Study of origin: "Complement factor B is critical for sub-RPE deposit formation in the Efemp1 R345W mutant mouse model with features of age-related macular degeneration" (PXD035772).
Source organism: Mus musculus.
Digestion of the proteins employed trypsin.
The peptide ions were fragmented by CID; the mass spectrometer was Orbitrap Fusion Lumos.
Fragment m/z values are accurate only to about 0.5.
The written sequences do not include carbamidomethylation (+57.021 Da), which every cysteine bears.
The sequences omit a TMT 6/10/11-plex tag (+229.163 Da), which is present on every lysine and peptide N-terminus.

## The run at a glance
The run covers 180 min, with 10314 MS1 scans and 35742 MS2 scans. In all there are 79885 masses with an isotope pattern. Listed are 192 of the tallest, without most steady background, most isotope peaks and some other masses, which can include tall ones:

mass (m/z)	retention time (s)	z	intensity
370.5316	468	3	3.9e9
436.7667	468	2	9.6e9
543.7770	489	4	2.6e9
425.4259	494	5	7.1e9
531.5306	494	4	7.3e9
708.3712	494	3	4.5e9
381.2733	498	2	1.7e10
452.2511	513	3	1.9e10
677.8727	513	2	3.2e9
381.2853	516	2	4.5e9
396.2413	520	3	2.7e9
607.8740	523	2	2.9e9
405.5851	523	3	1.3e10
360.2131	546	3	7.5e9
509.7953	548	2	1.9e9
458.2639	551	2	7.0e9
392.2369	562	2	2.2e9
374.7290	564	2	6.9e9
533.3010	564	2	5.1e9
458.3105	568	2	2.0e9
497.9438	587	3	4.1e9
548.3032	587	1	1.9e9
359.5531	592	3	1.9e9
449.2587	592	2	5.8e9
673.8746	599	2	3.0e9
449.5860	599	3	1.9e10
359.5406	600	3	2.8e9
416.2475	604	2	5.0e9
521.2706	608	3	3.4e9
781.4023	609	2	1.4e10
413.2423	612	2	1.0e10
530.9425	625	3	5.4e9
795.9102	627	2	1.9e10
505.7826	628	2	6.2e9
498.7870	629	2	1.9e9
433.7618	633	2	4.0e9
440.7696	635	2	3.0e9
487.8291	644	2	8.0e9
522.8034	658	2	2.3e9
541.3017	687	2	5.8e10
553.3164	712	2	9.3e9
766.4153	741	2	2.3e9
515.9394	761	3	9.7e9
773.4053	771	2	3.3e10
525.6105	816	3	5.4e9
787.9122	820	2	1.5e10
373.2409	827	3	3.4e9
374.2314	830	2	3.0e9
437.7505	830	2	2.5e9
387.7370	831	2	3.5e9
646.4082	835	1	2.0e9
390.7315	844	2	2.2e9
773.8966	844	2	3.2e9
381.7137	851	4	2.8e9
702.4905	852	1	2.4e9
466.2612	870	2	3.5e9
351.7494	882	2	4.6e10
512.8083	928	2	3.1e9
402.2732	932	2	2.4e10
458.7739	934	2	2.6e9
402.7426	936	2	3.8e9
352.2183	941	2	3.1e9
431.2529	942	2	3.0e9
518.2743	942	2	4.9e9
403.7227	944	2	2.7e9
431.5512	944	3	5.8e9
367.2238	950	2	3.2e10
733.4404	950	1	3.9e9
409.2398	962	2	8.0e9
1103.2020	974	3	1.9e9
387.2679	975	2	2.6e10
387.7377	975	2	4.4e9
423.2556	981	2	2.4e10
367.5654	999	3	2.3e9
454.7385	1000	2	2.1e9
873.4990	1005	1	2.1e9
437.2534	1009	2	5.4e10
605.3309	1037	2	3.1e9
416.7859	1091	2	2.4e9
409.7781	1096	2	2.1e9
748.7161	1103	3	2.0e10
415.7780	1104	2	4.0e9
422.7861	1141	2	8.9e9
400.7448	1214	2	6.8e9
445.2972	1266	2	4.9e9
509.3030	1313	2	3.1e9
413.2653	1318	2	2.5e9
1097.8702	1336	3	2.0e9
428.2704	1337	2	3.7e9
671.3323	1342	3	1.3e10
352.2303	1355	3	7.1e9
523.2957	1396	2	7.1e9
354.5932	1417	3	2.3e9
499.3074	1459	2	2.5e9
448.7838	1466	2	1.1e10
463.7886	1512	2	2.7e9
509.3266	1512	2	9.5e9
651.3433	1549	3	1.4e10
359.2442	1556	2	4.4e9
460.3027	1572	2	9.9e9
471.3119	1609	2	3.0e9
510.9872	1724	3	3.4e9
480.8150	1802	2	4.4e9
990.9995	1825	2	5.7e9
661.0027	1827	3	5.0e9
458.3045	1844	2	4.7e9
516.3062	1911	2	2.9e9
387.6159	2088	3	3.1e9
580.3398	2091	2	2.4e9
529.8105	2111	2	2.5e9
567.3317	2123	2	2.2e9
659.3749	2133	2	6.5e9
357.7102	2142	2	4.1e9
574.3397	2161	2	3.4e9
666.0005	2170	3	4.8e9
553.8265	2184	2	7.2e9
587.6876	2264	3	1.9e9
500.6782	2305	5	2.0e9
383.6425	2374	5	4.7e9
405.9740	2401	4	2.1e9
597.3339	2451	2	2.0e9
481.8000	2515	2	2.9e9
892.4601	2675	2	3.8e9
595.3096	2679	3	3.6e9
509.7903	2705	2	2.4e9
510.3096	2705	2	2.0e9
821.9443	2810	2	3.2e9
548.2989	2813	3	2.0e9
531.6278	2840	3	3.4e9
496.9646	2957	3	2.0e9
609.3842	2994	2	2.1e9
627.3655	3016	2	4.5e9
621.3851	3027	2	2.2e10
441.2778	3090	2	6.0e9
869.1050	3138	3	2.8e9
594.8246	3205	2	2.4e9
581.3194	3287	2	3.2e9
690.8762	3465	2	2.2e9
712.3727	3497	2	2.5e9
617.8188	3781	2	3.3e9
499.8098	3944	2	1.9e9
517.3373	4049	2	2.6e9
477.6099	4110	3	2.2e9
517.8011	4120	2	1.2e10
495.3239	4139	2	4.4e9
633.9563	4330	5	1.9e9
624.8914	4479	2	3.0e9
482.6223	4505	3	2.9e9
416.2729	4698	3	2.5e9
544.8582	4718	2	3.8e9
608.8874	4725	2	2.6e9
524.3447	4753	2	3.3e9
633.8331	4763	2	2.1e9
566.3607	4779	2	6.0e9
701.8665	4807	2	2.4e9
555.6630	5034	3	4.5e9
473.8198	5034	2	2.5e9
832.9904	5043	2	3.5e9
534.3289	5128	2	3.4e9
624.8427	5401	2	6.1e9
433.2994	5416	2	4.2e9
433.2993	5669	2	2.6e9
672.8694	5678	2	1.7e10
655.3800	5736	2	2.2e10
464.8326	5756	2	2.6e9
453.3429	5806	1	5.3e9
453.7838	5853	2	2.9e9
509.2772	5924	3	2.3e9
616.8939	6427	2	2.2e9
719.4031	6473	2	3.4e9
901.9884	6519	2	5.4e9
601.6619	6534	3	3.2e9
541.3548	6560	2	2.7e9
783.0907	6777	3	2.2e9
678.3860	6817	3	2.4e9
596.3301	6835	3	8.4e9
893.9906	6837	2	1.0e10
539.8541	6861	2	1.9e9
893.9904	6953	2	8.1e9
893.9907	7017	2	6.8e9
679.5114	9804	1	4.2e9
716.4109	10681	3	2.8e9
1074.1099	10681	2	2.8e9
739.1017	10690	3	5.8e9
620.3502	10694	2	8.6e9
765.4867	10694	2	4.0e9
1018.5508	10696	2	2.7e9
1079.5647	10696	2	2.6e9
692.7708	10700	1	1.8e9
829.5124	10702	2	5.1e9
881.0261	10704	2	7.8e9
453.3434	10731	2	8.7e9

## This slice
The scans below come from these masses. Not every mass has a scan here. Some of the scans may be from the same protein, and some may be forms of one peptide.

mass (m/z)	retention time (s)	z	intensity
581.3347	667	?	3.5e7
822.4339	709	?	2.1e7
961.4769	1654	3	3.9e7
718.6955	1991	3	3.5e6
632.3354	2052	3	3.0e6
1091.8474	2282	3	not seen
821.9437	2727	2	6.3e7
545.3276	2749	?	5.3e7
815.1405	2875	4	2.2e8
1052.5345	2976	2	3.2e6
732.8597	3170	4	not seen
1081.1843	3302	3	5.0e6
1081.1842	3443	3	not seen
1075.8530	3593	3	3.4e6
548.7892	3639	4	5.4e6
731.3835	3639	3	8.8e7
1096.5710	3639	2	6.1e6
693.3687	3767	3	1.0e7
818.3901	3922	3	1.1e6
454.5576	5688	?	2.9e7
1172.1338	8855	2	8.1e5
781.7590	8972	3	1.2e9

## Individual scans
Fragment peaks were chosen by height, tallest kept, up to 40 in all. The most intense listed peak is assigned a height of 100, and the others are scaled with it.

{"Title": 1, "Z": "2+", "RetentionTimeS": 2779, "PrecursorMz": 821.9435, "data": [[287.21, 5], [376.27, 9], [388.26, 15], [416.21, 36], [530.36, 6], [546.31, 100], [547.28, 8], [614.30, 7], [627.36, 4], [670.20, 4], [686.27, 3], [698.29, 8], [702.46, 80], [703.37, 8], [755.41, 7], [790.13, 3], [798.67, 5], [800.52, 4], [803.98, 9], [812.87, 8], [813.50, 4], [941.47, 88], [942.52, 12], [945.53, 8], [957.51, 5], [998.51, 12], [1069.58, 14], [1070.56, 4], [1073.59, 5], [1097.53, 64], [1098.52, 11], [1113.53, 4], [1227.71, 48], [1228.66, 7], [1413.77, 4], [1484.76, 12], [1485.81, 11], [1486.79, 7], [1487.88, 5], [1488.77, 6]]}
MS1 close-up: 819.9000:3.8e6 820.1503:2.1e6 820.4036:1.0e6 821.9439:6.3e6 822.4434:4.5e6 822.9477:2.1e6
Ions assigned:
* 376.27 = y1
* 546.31 = y3
* 702.46 = y5
* 945.53 = y8
* 1073.59 = y10
* 1227.71 = y12
* 614.30 = y12^2
* 287.21 = b1
* 416.21 = b2
* 698.29 = b6
* 755.41 = b7
* 941.47 = b9
* 998.51 = b10
* 1097.53 = b11
* 800.52 = y6-NH3
* 1113.53 = y11-NH3
* 388.26 = a2
* 1069.58 = a11
* 812.87 = p-H2O^2
* 547.28 = y3 iso1
* 703.37 = y5 iso1
* 942.52 = b9 iso1
* 1098.52 = b11 iso1
* 1228.66 = y12 iso1
Best match: GEPGGAGADGVP[+15.9949]GK
Posterior probability: 75%
Close rivals: none found

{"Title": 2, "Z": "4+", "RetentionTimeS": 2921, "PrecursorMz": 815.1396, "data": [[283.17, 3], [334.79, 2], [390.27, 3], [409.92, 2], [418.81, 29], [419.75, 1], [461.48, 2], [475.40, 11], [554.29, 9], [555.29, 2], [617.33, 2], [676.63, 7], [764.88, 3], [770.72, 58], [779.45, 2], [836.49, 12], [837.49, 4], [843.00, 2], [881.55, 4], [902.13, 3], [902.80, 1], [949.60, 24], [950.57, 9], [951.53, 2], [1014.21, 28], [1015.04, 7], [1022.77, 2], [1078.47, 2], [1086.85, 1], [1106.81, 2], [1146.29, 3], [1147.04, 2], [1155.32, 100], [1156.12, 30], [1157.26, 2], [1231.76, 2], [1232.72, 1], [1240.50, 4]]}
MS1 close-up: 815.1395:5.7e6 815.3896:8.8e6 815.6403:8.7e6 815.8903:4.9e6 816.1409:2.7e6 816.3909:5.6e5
Ions assigned:
* 843.00 = y17^2
* 1014.21 = y21^2
* 676.63 = y21^3
* 1106.81 = y23^2
* 1155.32 = y24^2
* 770.72 = y24^3
* 1240.50 = y26^2
* 902.13 = y28^3
* 554.29 = b4
* 779.45 = b6
* 390.27 = b6^2
* 836.49 = b7
* 418.81 = b7^2
* 949.60 = b8
* 475.40 = b8^2
* 555.29 = b4 iso1
* 837.49 = b7 iso1
* 950.57 = b8 iso1
Best match: GPP[+15.9949]GPQGLPGQP[+15.9949]GTAGEPGRDGNP[+15.9949]GSDGQP[+15.9949]GR
Posterior probability: 20%
Close rivals: GPP[+15.9949]GPQGLPGQP[+15.9949]GTAGEP[+15.9949]GRDGNP[+15.9949]GSDGQPGR (5%); GPP[+15.9949]GPQGLPGQP[+15.9949]GTAGEP[+15.9949]GRDGNPGSDGQP[+15.9949]GR (5%)
The site of the modification is ambiguous.

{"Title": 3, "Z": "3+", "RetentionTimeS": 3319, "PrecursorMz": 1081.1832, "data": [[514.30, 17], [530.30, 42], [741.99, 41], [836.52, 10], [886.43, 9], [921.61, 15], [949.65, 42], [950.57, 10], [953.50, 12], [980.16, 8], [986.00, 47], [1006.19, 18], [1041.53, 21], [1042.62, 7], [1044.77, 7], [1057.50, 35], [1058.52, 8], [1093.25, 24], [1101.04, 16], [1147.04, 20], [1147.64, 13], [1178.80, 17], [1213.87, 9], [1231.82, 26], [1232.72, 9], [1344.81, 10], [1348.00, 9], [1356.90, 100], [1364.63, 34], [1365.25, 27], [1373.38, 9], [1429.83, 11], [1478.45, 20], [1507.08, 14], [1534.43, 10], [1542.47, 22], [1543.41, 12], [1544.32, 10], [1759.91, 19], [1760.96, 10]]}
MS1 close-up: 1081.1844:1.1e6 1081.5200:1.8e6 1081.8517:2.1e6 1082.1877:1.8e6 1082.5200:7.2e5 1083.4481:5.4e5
Ions assigned:
* 514.30 = y5
* 886.43 = y9
* 1057.50 = y11
* 741.99 = y15^2
* 1006.19 = y21^2
* 1147.04 = y24^2
* 1373.38 = y29^2
* 1429.83 = y30^2
* 953.50 = y30^3
* 1478.45 = y31^2
* 986.00 = y31^3
* 836.52 = b7
* 1759.91 = b17
* 1093.25 = b21^2
* 1178.80 = b23^2
* 1364.63 = b27^2
* 1534.43 = b31^2
* 949.65 = y20^2 or b8
* 1231.82 = b11 or y26^2
* 1344.81 = y28^2 or b12
* 1058.52 = y11 iso1
* 1760.96 = b17 iso1
Best match: GPP[+15.9949]GPQGLPGQP[+15.9949]GTAGEPGRDGNP[+15.9949]GSDGQPGR
Posterior probability: 20%
Close rivals: GPP[+15.9949]GPQGLPGQP[+15.9949]GTAGEPGRDGNPGSDGQP[+15.9949]GR (10%)
The site of the modification is ambiguous.

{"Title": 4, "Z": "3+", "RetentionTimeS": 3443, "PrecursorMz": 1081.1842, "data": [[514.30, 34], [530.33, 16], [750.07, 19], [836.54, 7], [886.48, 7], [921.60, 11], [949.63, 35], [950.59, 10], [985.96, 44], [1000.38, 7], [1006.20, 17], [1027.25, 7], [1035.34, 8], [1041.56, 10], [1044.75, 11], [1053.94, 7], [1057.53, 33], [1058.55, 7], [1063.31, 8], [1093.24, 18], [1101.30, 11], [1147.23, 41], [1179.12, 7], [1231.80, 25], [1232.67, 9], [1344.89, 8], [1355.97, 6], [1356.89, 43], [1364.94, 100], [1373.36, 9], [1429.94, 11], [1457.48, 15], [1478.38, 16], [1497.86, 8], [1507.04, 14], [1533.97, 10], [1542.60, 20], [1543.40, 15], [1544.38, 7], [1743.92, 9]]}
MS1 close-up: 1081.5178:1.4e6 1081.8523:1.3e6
Ions assigned:
* 514.30 = y5
* 886.48 = y9
* 1000.38 = y10
* 1057.53 = y11
* 750.07 = y15^2
* 1006.20 = y21^2
* 1147.23 = y24^2
* 1344.89 = y28^2
* 1373.36 = y29^2
* 1429.94 = y30^2
* 1478.38 = y31^2
* 985.96 = y31^3
* 836.54 = b7
* 949.63 = b8
* 1231.80 = b11
* 1743.92 = b17
* 1093.24 = b21^2
* 1364.94 = b27^2
* 1457.48 = b29^2
* 921.60 = a8
* 950.59 = b8 iso1
* 1058.55 = y11 iso1
* 1232.67 = b11 iso1
Best match: GPP[+15.9949]GPQGLPGQPGTAGEP[+15.9949]GRDGNP[+15.9949]GSDGQPGR
Posterior probability: 20%
Close rivals: GPP[+15.9949]GPQGLPGQPGTAGEP[+15.9949]GRDGNPGSDGQP[+15.9949]GR (10%)
The site of the modification is ambiguous.

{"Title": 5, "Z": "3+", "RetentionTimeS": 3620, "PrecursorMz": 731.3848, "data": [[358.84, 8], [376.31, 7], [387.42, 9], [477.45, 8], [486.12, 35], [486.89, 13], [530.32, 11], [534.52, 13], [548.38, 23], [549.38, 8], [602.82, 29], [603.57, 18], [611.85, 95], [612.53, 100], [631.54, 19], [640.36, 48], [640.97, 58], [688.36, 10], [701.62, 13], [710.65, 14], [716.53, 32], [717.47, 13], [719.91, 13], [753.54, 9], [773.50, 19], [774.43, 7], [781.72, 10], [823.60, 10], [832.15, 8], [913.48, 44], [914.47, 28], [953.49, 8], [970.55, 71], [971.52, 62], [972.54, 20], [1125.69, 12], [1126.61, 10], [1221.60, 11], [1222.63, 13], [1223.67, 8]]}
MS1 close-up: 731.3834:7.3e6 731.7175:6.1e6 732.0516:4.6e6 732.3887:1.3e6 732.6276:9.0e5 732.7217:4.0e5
Ions assigned:
* 376.31 = y1
* 548.38 = y3
* 716.53 = y5
* 358.84 = y5^2
* 773.50 = y6
* 387.42 = y6^2
* 1125.69 = y10
* 1222.63 = y11
* 640.36 = y12^2
* 781.72 = y15^2
* 832.15 = y16^2
* 530.32 = b3
* 688.36 = b5
* 913.48 = b7
* 970.55 = b8
* 534.52 = b9^2
* 1221.60 = b11
* 710.65 = b13^2
* 701.62 = b13-H2O^2
* 631.54 = y12-H2O^2 or b4
* 549.38 = y3 iso1
* 717.47 = y5 iso1
* 774.43 = y6 iso1
* 914.47 = b7 iso1
* 1223.67 = y11 iso1
Best match: NGETGPQGPPGPTGPAGDK
Posterior probability: 99%
Close rivals: none found

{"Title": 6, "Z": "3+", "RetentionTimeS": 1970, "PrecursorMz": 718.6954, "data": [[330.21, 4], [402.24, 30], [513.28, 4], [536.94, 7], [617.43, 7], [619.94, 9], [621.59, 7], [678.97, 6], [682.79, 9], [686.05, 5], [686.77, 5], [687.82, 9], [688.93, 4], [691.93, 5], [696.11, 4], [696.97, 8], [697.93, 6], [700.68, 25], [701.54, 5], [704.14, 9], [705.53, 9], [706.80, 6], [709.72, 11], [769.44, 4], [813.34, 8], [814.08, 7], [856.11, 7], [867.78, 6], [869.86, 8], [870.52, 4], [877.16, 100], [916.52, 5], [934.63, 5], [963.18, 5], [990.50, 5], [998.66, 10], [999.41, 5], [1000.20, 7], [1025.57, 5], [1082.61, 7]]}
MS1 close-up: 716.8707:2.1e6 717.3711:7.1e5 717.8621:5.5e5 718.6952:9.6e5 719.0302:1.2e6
Ions assigned:
* 1025.57 = y11
* 1082.61 = y12
* 619.94 = y13^2
* 877.16 = y19^2
* 934.63 = y20^2
* 402.24 = b2
* 617.43 = b5
* 916.52 = b8
* 813.34 = b16^2
* 869.86 = b17^2
* 990.50 = b20^2
* 704.14 = y15-H2O^2
Best match: GDSGAP[+15.9949]GERGPP[+15.9949]GTAGIP[+15.9949]GAR
Posterior probability: 60%
Close rivals: GDSGAP[+15.9949]GERGP[+15.9949]PGTAGIP[+15.9949]GAR (10%)
The site of the modification is ambiguous.

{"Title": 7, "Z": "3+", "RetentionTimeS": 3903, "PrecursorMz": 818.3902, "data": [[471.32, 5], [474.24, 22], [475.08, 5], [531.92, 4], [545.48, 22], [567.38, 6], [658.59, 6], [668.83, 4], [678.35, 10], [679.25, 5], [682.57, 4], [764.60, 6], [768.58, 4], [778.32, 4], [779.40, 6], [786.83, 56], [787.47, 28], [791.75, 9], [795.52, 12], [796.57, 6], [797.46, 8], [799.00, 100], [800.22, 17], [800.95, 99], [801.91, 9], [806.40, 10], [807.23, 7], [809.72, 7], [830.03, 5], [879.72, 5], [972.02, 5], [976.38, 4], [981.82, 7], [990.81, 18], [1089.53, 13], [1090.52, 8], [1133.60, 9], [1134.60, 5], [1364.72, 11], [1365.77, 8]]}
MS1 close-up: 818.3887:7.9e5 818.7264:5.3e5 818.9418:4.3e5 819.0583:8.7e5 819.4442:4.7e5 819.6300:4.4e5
Ions assigned:
* 474.24 = y4
* 678.35 = y6
* 806.40 = y7
* 976.38 = y9
* 1089.53 = y10
* 545.48 = y10^2
* 830.03 = y17^2
* 471.32 = b3
* 795.52 = b7
* 1133.60 = b11
* 567.38 = b11^2
* 1364.72 = b14
* 990.81 = b20^2
* 475.08 = y4 iso1
* 679.25 = y6 iso1
* 796.57 = b7 iso1
* 1090.52 = y10 iso1
* 1134.60 = b11 iso1
* 1365.77 = b14 iso1
Best match: GP[+15.9949]AGPP[+15.9949]GPP[+15.9949]GASGSP[+15.9949]GLQGM[+15.9949]P[+15.9949]GER
Posterior probability: 25%
Close rivals: GPAGP[+15.9949]P[+15.9949]GPP[+15.9949]GASGSP[+15.9949]GLQGM[+15.9949]P[+15.9949]GER (5%)
The site of the modification is ambiguous.

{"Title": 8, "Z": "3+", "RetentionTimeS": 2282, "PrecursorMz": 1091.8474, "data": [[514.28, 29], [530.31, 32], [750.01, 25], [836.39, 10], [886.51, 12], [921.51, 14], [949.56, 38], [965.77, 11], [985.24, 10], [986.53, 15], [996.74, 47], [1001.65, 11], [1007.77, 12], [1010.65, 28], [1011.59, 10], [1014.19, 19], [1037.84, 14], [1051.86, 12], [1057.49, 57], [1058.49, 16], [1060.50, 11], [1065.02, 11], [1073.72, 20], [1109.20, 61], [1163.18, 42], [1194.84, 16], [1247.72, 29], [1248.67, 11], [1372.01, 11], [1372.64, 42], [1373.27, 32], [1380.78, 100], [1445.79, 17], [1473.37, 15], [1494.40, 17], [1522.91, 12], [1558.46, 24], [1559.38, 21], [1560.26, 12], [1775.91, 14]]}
Ions assigned:
* 514.28 = y5
* 886.51 = y9
* 1057.49 = y11
* 750.01 = y15^2
* 1014.19 = y21^2
* 1163.18 = y24^2
* 1445.79 = y30^2
* 1494.40 = y31^2
* 996.74 = y31^3
* 836.39 = b7
* 949.56 = b8
* 1247.72 = b11
* 1775.91 = b17
* 1051.86 = b20^2
* 1109.20 = b21^2
* 1194.84 = b23^2
* 1380.78 = b27^2
* 1473.37 = b29^2
* 1058.49 = y11 iso1
* 1248.67 = b11 iso1
Best match: GPP[+15.9949]GPQGLP[+15.9949]GQP[+15.9949]GTAGEP[+15.9949]GRDGNP[+15.9949]GSDGQPGR
Posterior probability: 20%
Close rivals: GPP[+15.9949]GPQGLP[+15.9949]GQP[+15.9949]GTAGEP[+15.9949]GRDGNPGSDGQP[+15.9949]GR (15%)
The site of the modification is ambiguous.

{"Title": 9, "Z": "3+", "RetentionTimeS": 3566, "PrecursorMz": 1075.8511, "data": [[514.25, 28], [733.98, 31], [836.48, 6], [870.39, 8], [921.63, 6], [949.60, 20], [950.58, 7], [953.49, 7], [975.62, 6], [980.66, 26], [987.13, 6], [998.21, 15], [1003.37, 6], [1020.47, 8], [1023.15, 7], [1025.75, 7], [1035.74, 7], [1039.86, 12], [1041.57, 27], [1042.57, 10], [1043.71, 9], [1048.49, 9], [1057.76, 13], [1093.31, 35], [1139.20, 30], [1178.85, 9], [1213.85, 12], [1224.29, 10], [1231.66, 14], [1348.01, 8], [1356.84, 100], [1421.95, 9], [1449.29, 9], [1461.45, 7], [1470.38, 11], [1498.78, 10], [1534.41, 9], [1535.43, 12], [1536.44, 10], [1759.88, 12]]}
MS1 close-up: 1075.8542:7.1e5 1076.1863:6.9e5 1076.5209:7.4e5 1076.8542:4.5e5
Ions assigned:
* 514.25 = y5
* 870.39 = y9
* 1041.57 = y11
* 733.98 = y15^2
* 998.21 = y21^2
* 1139.20 = y24^2
* 1224.29 = y26^2
* 1421.95 = y30^2
* 1470.38 = y31^2
* 980.66 = y31^3
* 836.48 = b7
* 949.60 = b8
* 1231.66 = b11
* 1759.88 = b17
* 1035.74 = b20^2
* 1093.31 = b21^2
* 1178.85 = b23^2
* 1356.84 = b27^2
* 1449.29 = b29^2
* 921.63 = a8
* 950.58 = b8 iso1
* 1042.57 = y11 iso1
Best match: GPP[+15.9949]GPQGLPGQP[+15.9949]GTAGEPGRDGNPGSDGQPGR
Posterior probability: 35%
Close rivals: none found

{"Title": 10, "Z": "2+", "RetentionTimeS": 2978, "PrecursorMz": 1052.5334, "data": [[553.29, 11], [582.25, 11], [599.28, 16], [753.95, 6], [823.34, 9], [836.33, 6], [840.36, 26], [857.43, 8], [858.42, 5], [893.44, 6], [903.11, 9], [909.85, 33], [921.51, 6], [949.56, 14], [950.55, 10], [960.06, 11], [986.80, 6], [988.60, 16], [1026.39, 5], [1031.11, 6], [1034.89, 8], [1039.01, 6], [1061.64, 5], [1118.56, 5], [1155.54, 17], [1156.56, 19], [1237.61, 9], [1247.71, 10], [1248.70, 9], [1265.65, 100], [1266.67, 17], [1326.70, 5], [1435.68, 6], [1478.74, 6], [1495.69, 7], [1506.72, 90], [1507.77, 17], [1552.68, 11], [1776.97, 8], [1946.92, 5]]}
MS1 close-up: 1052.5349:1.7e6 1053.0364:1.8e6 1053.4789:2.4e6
Ions assigned:
* 857.43 = y9
* 1155.54 = y12
* 909.85 = y19^2
* 836.33 = b7
* 949.56 = b8
* 1247.71 = b11
* 840.36 = y9-NH3
* 1435.68 = y15-H2O
* 1326.70 = b12-H2O
* 921.51 = a8
* 858.42 = y9 iso1
* 950.55 = b8 iso1
* 1248.70 = b11 iso1
Best match: GPP[+15.9949]GPQGLP[+15.9949]GQPGTAGEP[+15.9949]GR
Posterior probability: 15%
Close rivals: GPP[+15.9949]GPQGLP[+15.9949]GQP[+15.9949]GTAGEPGR (15%)
The site of the modification is ambiguous.

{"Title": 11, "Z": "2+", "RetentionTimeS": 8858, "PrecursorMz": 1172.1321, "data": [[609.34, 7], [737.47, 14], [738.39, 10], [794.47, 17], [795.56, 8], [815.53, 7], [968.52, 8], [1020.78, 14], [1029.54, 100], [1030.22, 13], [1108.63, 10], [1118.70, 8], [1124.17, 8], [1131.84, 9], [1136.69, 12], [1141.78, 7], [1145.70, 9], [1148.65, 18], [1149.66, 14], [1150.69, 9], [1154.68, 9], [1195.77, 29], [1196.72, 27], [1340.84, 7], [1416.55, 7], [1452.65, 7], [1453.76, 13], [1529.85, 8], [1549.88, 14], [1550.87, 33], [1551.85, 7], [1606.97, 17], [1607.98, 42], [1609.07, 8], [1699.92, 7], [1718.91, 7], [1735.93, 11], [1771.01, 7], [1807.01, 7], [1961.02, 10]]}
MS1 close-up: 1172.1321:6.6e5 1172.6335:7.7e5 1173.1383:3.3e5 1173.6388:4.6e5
Ions assigned:
* 815.53 = y9
* 1195.77 = y13
* 1549.88 = y17
* 1606.97 = y18
* 1029.54 = y23^2
* 609.34 = b5
* 737.47 = b6
* 794.47 = b7
* 1148.65 = b11
* 795.56 = b7 iso1
* 1149.66 = b11 iso1
* 1196.72 = y13 iso1
Best match: GPPGAQGPP[+15.9949]GSP[+15.9949]GPLGIAGLTGAR
Posterior probability: 35%
Close rivals: none found

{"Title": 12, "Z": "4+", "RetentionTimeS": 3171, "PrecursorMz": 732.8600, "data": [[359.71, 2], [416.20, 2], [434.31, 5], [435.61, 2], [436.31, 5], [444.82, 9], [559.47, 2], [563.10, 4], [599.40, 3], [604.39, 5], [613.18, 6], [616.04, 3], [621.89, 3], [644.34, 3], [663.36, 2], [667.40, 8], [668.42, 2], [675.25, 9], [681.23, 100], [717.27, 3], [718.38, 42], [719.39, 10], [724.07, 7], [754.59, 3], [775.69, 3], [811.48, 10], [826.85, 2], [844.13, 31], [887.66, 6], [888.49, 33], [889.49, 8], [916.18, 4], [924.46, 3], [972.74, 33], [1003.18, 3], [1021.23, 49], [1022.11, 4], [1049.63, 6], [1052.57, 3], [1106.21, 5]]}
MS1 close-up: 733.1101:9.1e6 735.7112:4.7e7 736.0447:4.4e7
Ions assigned:
* 667.40 = y7
* 811.48 = y9
* 924.46 = y10
* 1052.57 = y12
* 844.13 = y19^2
* 887.66 = y20^2
* 916.18 = y21^2
* 972.74 = y22^2
* 1021.23 = y23^2
* 681.23 = y23^3
* 1049.63 = y24^2
* 1106.21 = y25^2
* 434.31 = b2
* 604.39 = b4
* 718.38 = b5
* 888.49 = b7
* 444.82 = b7^2
* 1003.18 = b20^2
* 675.25 = y23-H2O^3
* 668.42 = y7 iso1
* 719.39 = b5 iso1
* 889.49 = b7 iso1
Best match: GFP[+15.9949]GNP[+15.9949]GPP[+15.9949]GSP[+15.9949]GAAGHQGAIGSP[+15.9949]GPAGPR
Posterior probability: 65%
Close rivals: none found

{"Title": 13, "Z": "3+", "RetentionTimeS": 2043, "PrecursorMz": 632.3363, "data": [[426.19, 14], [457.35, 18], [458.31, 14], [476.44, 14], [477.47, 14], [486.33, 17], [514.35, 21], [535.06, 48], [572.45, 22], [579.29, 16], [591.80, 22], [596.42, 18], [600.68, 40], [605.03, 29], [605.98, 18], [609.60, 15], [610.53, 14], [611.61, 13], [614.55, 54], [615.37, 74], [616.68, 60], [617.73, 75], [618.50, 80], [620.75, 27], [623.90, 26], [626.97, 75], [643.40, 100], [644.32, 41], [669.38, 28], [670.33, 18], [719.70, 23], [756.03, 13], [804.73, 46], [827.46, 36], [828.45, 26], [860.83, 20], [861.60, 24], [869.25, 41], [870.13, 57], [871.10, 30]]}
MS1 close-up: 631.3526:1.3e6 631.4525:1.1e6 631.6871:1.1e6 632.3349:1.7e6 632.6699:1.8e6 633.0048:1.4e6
Ions assigned:
* 458.31 = y4
* 572.45 = y6
* 669.38 = y7
* 827.46 = y9
* 626.97 = y13^2
* 457.35 = b3
* 514.35 = b4
* 643.40 = b5
* 477.47 = b8^2
* 535.06 = b9^2
* 605.03 = b11-H2O^2
* 486.33 = a4
* 719.70 = b14^2 or y15^2
* 804.73 = b16^2 or y17^2
* 644.32 = b5 iso1
Best match: GVAGEPGRDGTPGGP[+15.9949]GIR
Posterior probability: 65%
Close rivals: GVAGEPGRDGTP[+15.9949]GGPGIR (5%)
The site of the modification is ambiguous.

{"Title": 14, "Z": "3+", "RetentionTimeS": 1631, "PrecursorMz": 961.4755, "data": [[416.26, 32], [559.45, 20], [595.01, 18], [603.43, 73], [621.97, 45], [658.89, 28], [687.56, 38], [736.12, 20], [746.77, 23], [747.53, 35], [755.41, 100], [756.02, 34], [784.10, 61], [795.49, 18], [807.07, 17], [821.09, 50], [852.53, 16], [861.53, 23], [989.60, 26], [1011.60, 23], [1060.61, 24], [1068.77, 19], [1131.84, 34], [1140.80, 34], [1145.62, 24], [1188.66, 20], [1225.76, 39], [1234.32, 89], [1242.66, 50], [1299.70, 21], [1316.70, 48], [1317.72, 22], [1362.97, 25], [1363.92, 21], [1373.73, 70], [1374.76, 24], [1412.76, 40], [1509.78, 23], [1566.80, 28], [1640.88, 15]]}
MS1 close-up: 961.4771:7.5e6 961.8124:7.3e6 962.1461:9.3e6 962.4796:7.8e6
Ions assigned:
* 603.43 = y4
* 747.53 = y6
* 861.53 = y7
* 1145.62 = y10
* 1242.66 = y11
* 621.97 = y11^2
* 1299.70 = y12
* 1412.76 = y13
* 1509.78 = y14
* 755.41 = y14^2
* 1566.80 = y15
* 784.10 = y15^2
* 1234.32 = y25^2
* 416.26 = b2
* 795.49 = b6
* 852.53 = b7
* 989.60 = b8
* 1060.61 = b9
* 559.45 = b10^2
* 1188.66 = b11
* 595.01 = b11^2
* 1316.70 = b12
* 658.89 = b12^2
* 1373.73 = b13
* 687.56 = b13^2
* 736.12 = b14^2
* 1640.88 = b16
* 821.09 = b16^2
* 1011.60 = b20^2
* 1068.77 = b21^2
* 1140.80 = b23^2
* 1225.76 = b25^2
* 1317.72 = b12 iso1
* 1374.76 = b13 iso1
Best match: GEPGPQGHAGAQGPP[+15.9949]GPP[+15.9949]GNNGSP[+15.9949]GGK
Posterior probability: 75%
Close rivals: none found

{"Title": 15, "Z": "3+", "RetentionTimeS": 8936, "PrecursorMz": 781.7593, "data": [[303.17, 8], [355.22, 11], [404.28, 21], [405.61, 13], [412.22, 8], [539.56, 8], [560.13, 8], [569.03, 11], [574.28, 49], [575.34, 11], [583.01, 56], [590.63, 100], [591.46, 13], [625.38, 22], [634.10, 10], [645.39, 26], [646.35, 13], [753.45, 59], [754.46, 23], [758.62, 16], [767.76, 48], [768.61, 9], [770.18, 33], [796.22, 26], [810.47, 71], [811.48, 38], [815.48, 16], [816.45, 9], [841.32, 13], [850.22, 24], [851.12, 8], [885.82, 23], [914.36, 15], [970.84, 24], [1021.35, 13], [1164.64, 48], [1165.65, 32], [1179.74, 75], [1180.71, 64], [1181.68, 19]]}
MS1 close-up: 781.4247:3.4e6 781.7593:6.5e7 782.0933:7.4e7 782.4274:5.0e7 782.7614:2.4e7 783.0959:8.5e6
Ions assigned:
* 303.17 = y3
* 404.28 = y4
* 574.28 = y6
* 645.39 = y7
* 815.48 = y9
* 1179.74 = y13
* 590.63 = y13^2
* 634.10 = y14^2
* 767.76 = y17^2
* 796.22 = y18^2
* 625.38 = b5
* 753.45 = b6
* 810.47 = b7
* 539.56 = b10^2
* 1164.64 = b11
* 583.01 = b11^2
* 850.22 = b17^2
* 885.82 = b18^2
* 914.36 = b19^2
* 970.84 = b20^2
* 1021.35 = b21^2
* 758.62 = y8 or y17-H2O^2
* 575.34 = y6 iso1
* 646.35 = y7 iso1
* 754.46 = b6 iso1
* 811.48 = b7 iso1
* 816.45 = y9 iso1
* 1165.65 = b11 iso1
* 1180.71 = y13 iso1
Best match: GPP[+15.9949]GAQGPP[+15.9949]GSPGPLGIAGLTGAR
Posterior probability: 35%
Close rivals: none found

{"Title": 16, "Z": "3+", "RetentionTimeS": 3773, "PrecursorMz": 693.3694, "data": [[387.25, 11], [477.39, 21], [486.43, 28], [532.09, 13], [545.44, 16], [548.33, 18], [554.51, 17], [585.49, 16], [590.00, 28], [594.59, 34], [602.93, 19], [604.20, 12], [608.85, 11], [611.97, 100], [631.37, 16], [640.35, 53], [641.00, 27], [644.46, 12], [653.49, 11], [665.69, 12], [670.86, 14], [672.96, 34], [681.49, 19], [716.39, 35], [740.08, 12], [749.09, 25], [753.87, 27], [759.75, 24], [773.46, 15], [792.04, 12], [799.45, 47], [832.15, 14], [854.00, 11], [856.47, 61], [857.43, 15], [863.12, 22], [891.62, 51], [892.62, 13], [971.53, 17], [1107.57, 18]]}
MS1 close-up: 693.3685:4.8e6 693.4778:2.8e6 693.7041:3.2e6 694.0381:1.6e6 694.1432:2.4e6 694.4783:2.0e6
Compared with scan 5, the neutral mass is about 114.05 Da lighter. Shared peaks include scan 5's y3, y5, y6, y6^2, y12^2 and y16^2. Moved by the same mass, divided by the ion's charge: that scan's b7 to 799.45 (b6 here), b8 to 856.47 (b7 here), b11 to 1107.57 (b10 here), b13^2 to 653.49 (b12^2 here).
Ions assigned:
* 548.33 = y3
* 716.39 = y5
* 773.46 = y6
* 387.25 = y6^2
* 971.53 = y8
* 486.43 = y8^2
* 611.97 = y11^2
* 640.35 = y12^2
* 832.15 = y16^2
* 799.45 = b6
* 856.47 = b7
* 1107.57 = b10
* 653.49 = b12^2
* 631.37 = y12-H2O^2
* 545.44 = b10-H2O^2
* 644.46 = b12-H2O^2
* 672.96 = b13-H2O^2
* 554.51 = b10^2 or y10-H2O^2
* 602.93 = b11^2 or y11-H2O^2
Best match: GETGPQGPPGPTGPAGDK
Posterior probability: 90%
Close rivals: none found

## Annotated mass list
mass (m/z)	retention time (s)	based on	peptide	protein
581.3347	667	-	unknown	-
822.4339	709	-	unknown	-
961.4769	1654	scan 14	GEPGPQGHAGAQGPP[+15.9949]GPP[+15.9949]GNNGSP[+15.9949]GGK (uncertain)	Col3a1, if the peptide is right
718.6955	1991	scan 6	GDSGAP[+15.9949]GERGPP[+15.9949]GTAGIP[+15.9949]GAR (uncertain)	Col3a1, if the peptide is right
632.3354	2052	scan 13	GVAGEPGRDGTPGGP[+15.9949]GIR (uncertain)	Col3a1, if the peptide is right
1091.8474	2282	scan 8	GPP[+15.9949]GPQGLP[+15.9949]GQP[+15.9949]GTAGEP[+15.9949]GRDGNP[+15.9949]GSDGQPGR (only a guess)	Col3a1, if the peptide is right
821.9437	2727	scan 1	GEPGGAGADGVP[+15.9949]GK (uncertain)	Col3a1, if the peptide is right
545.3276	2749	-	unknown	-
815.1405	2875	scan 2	GPP[+15.9949]GPQGLPGQP[+15.9949]GTAGEPGRDGNP[+15.9949]GSDGQP[+15.9949]GR (only a guess)	Col3a1, if the peptide is right
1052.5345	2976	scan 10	GPP[+15.9949]GPQGLP[+15.9949]GQPGTAGEP[+15.9949]GR (only a guess)	Col3a1, if the peptide is right
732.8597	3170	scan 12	GFP[+15.9949]GNP[+15.9949]GPP[+15.9949]GSP[+15.9949]GAAGHQGAIGSP[+15.9949]GPAGPR (uncertain)	Col3a1, if the peptide is right
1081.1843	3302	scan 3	GPP[+15.9949]GPQGLPGQP[+15.9949]GTAGEPGRDGNP[+15.9949]GSDGQPGR (only a guess)	Col3a1, if the peptide is right
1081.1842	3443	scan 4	GPP[+15.9949]GPQGLPGQPGTAGEP[+15.9949]GRDGNP[+15.9949]GSDGQPGR (only a guess)	Col3a1, if the peptide is right
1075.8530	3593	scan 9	GPP[+15.9949]GPQGLPGQP[+15.9949]GTAGEPGRDGNPGSDGQPGR (only a guess)	Col3a1, if the peptide is right
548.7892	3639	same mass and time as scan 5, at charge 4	NGETGPQGPPGPTGPAGDK	Col3a1
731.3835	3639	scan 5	NGETGPQGPPGPTGPAGDK	Col3a1
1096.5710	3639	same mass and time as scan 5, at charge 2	NGETGPQGPPGPTGPAGDK	Col3a1
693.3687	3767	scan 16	GETGPQGPPGPTGPAGDK	Col3a1
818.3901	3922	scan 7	GP[+15.9949]AGPP[+15.9949]GPP[+15.9949]GASGSP[+15.9949]GLQGM[+15.9949]P[+15.9949]GER (only a guess)	Col3a1, if the peptide is right
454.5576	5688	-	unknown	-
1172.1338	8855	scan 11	GPPGAQGPP[+15.9949]GSP[+15.9949]GPLGIAGLTGAR (only a guess)	Col3a1, if the peptide is right
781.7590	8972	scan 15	GPP[+15.9949]GAQGPP[+15.9949]GSPGPLGIAGLTGAR (only a guess)	Col3a1, if the peptide is right

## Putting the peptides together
- Scans 5 and 16: 2 peptides of Collagen alpha-1(III) chain (Col3a1, P08121). These scans cover residues 610-628 of its 1464 residues. Scans 1, 2, 3, 4, 6, 7, 8, 9, 10, 11, 12, 13, 14 and 15 may belong here too.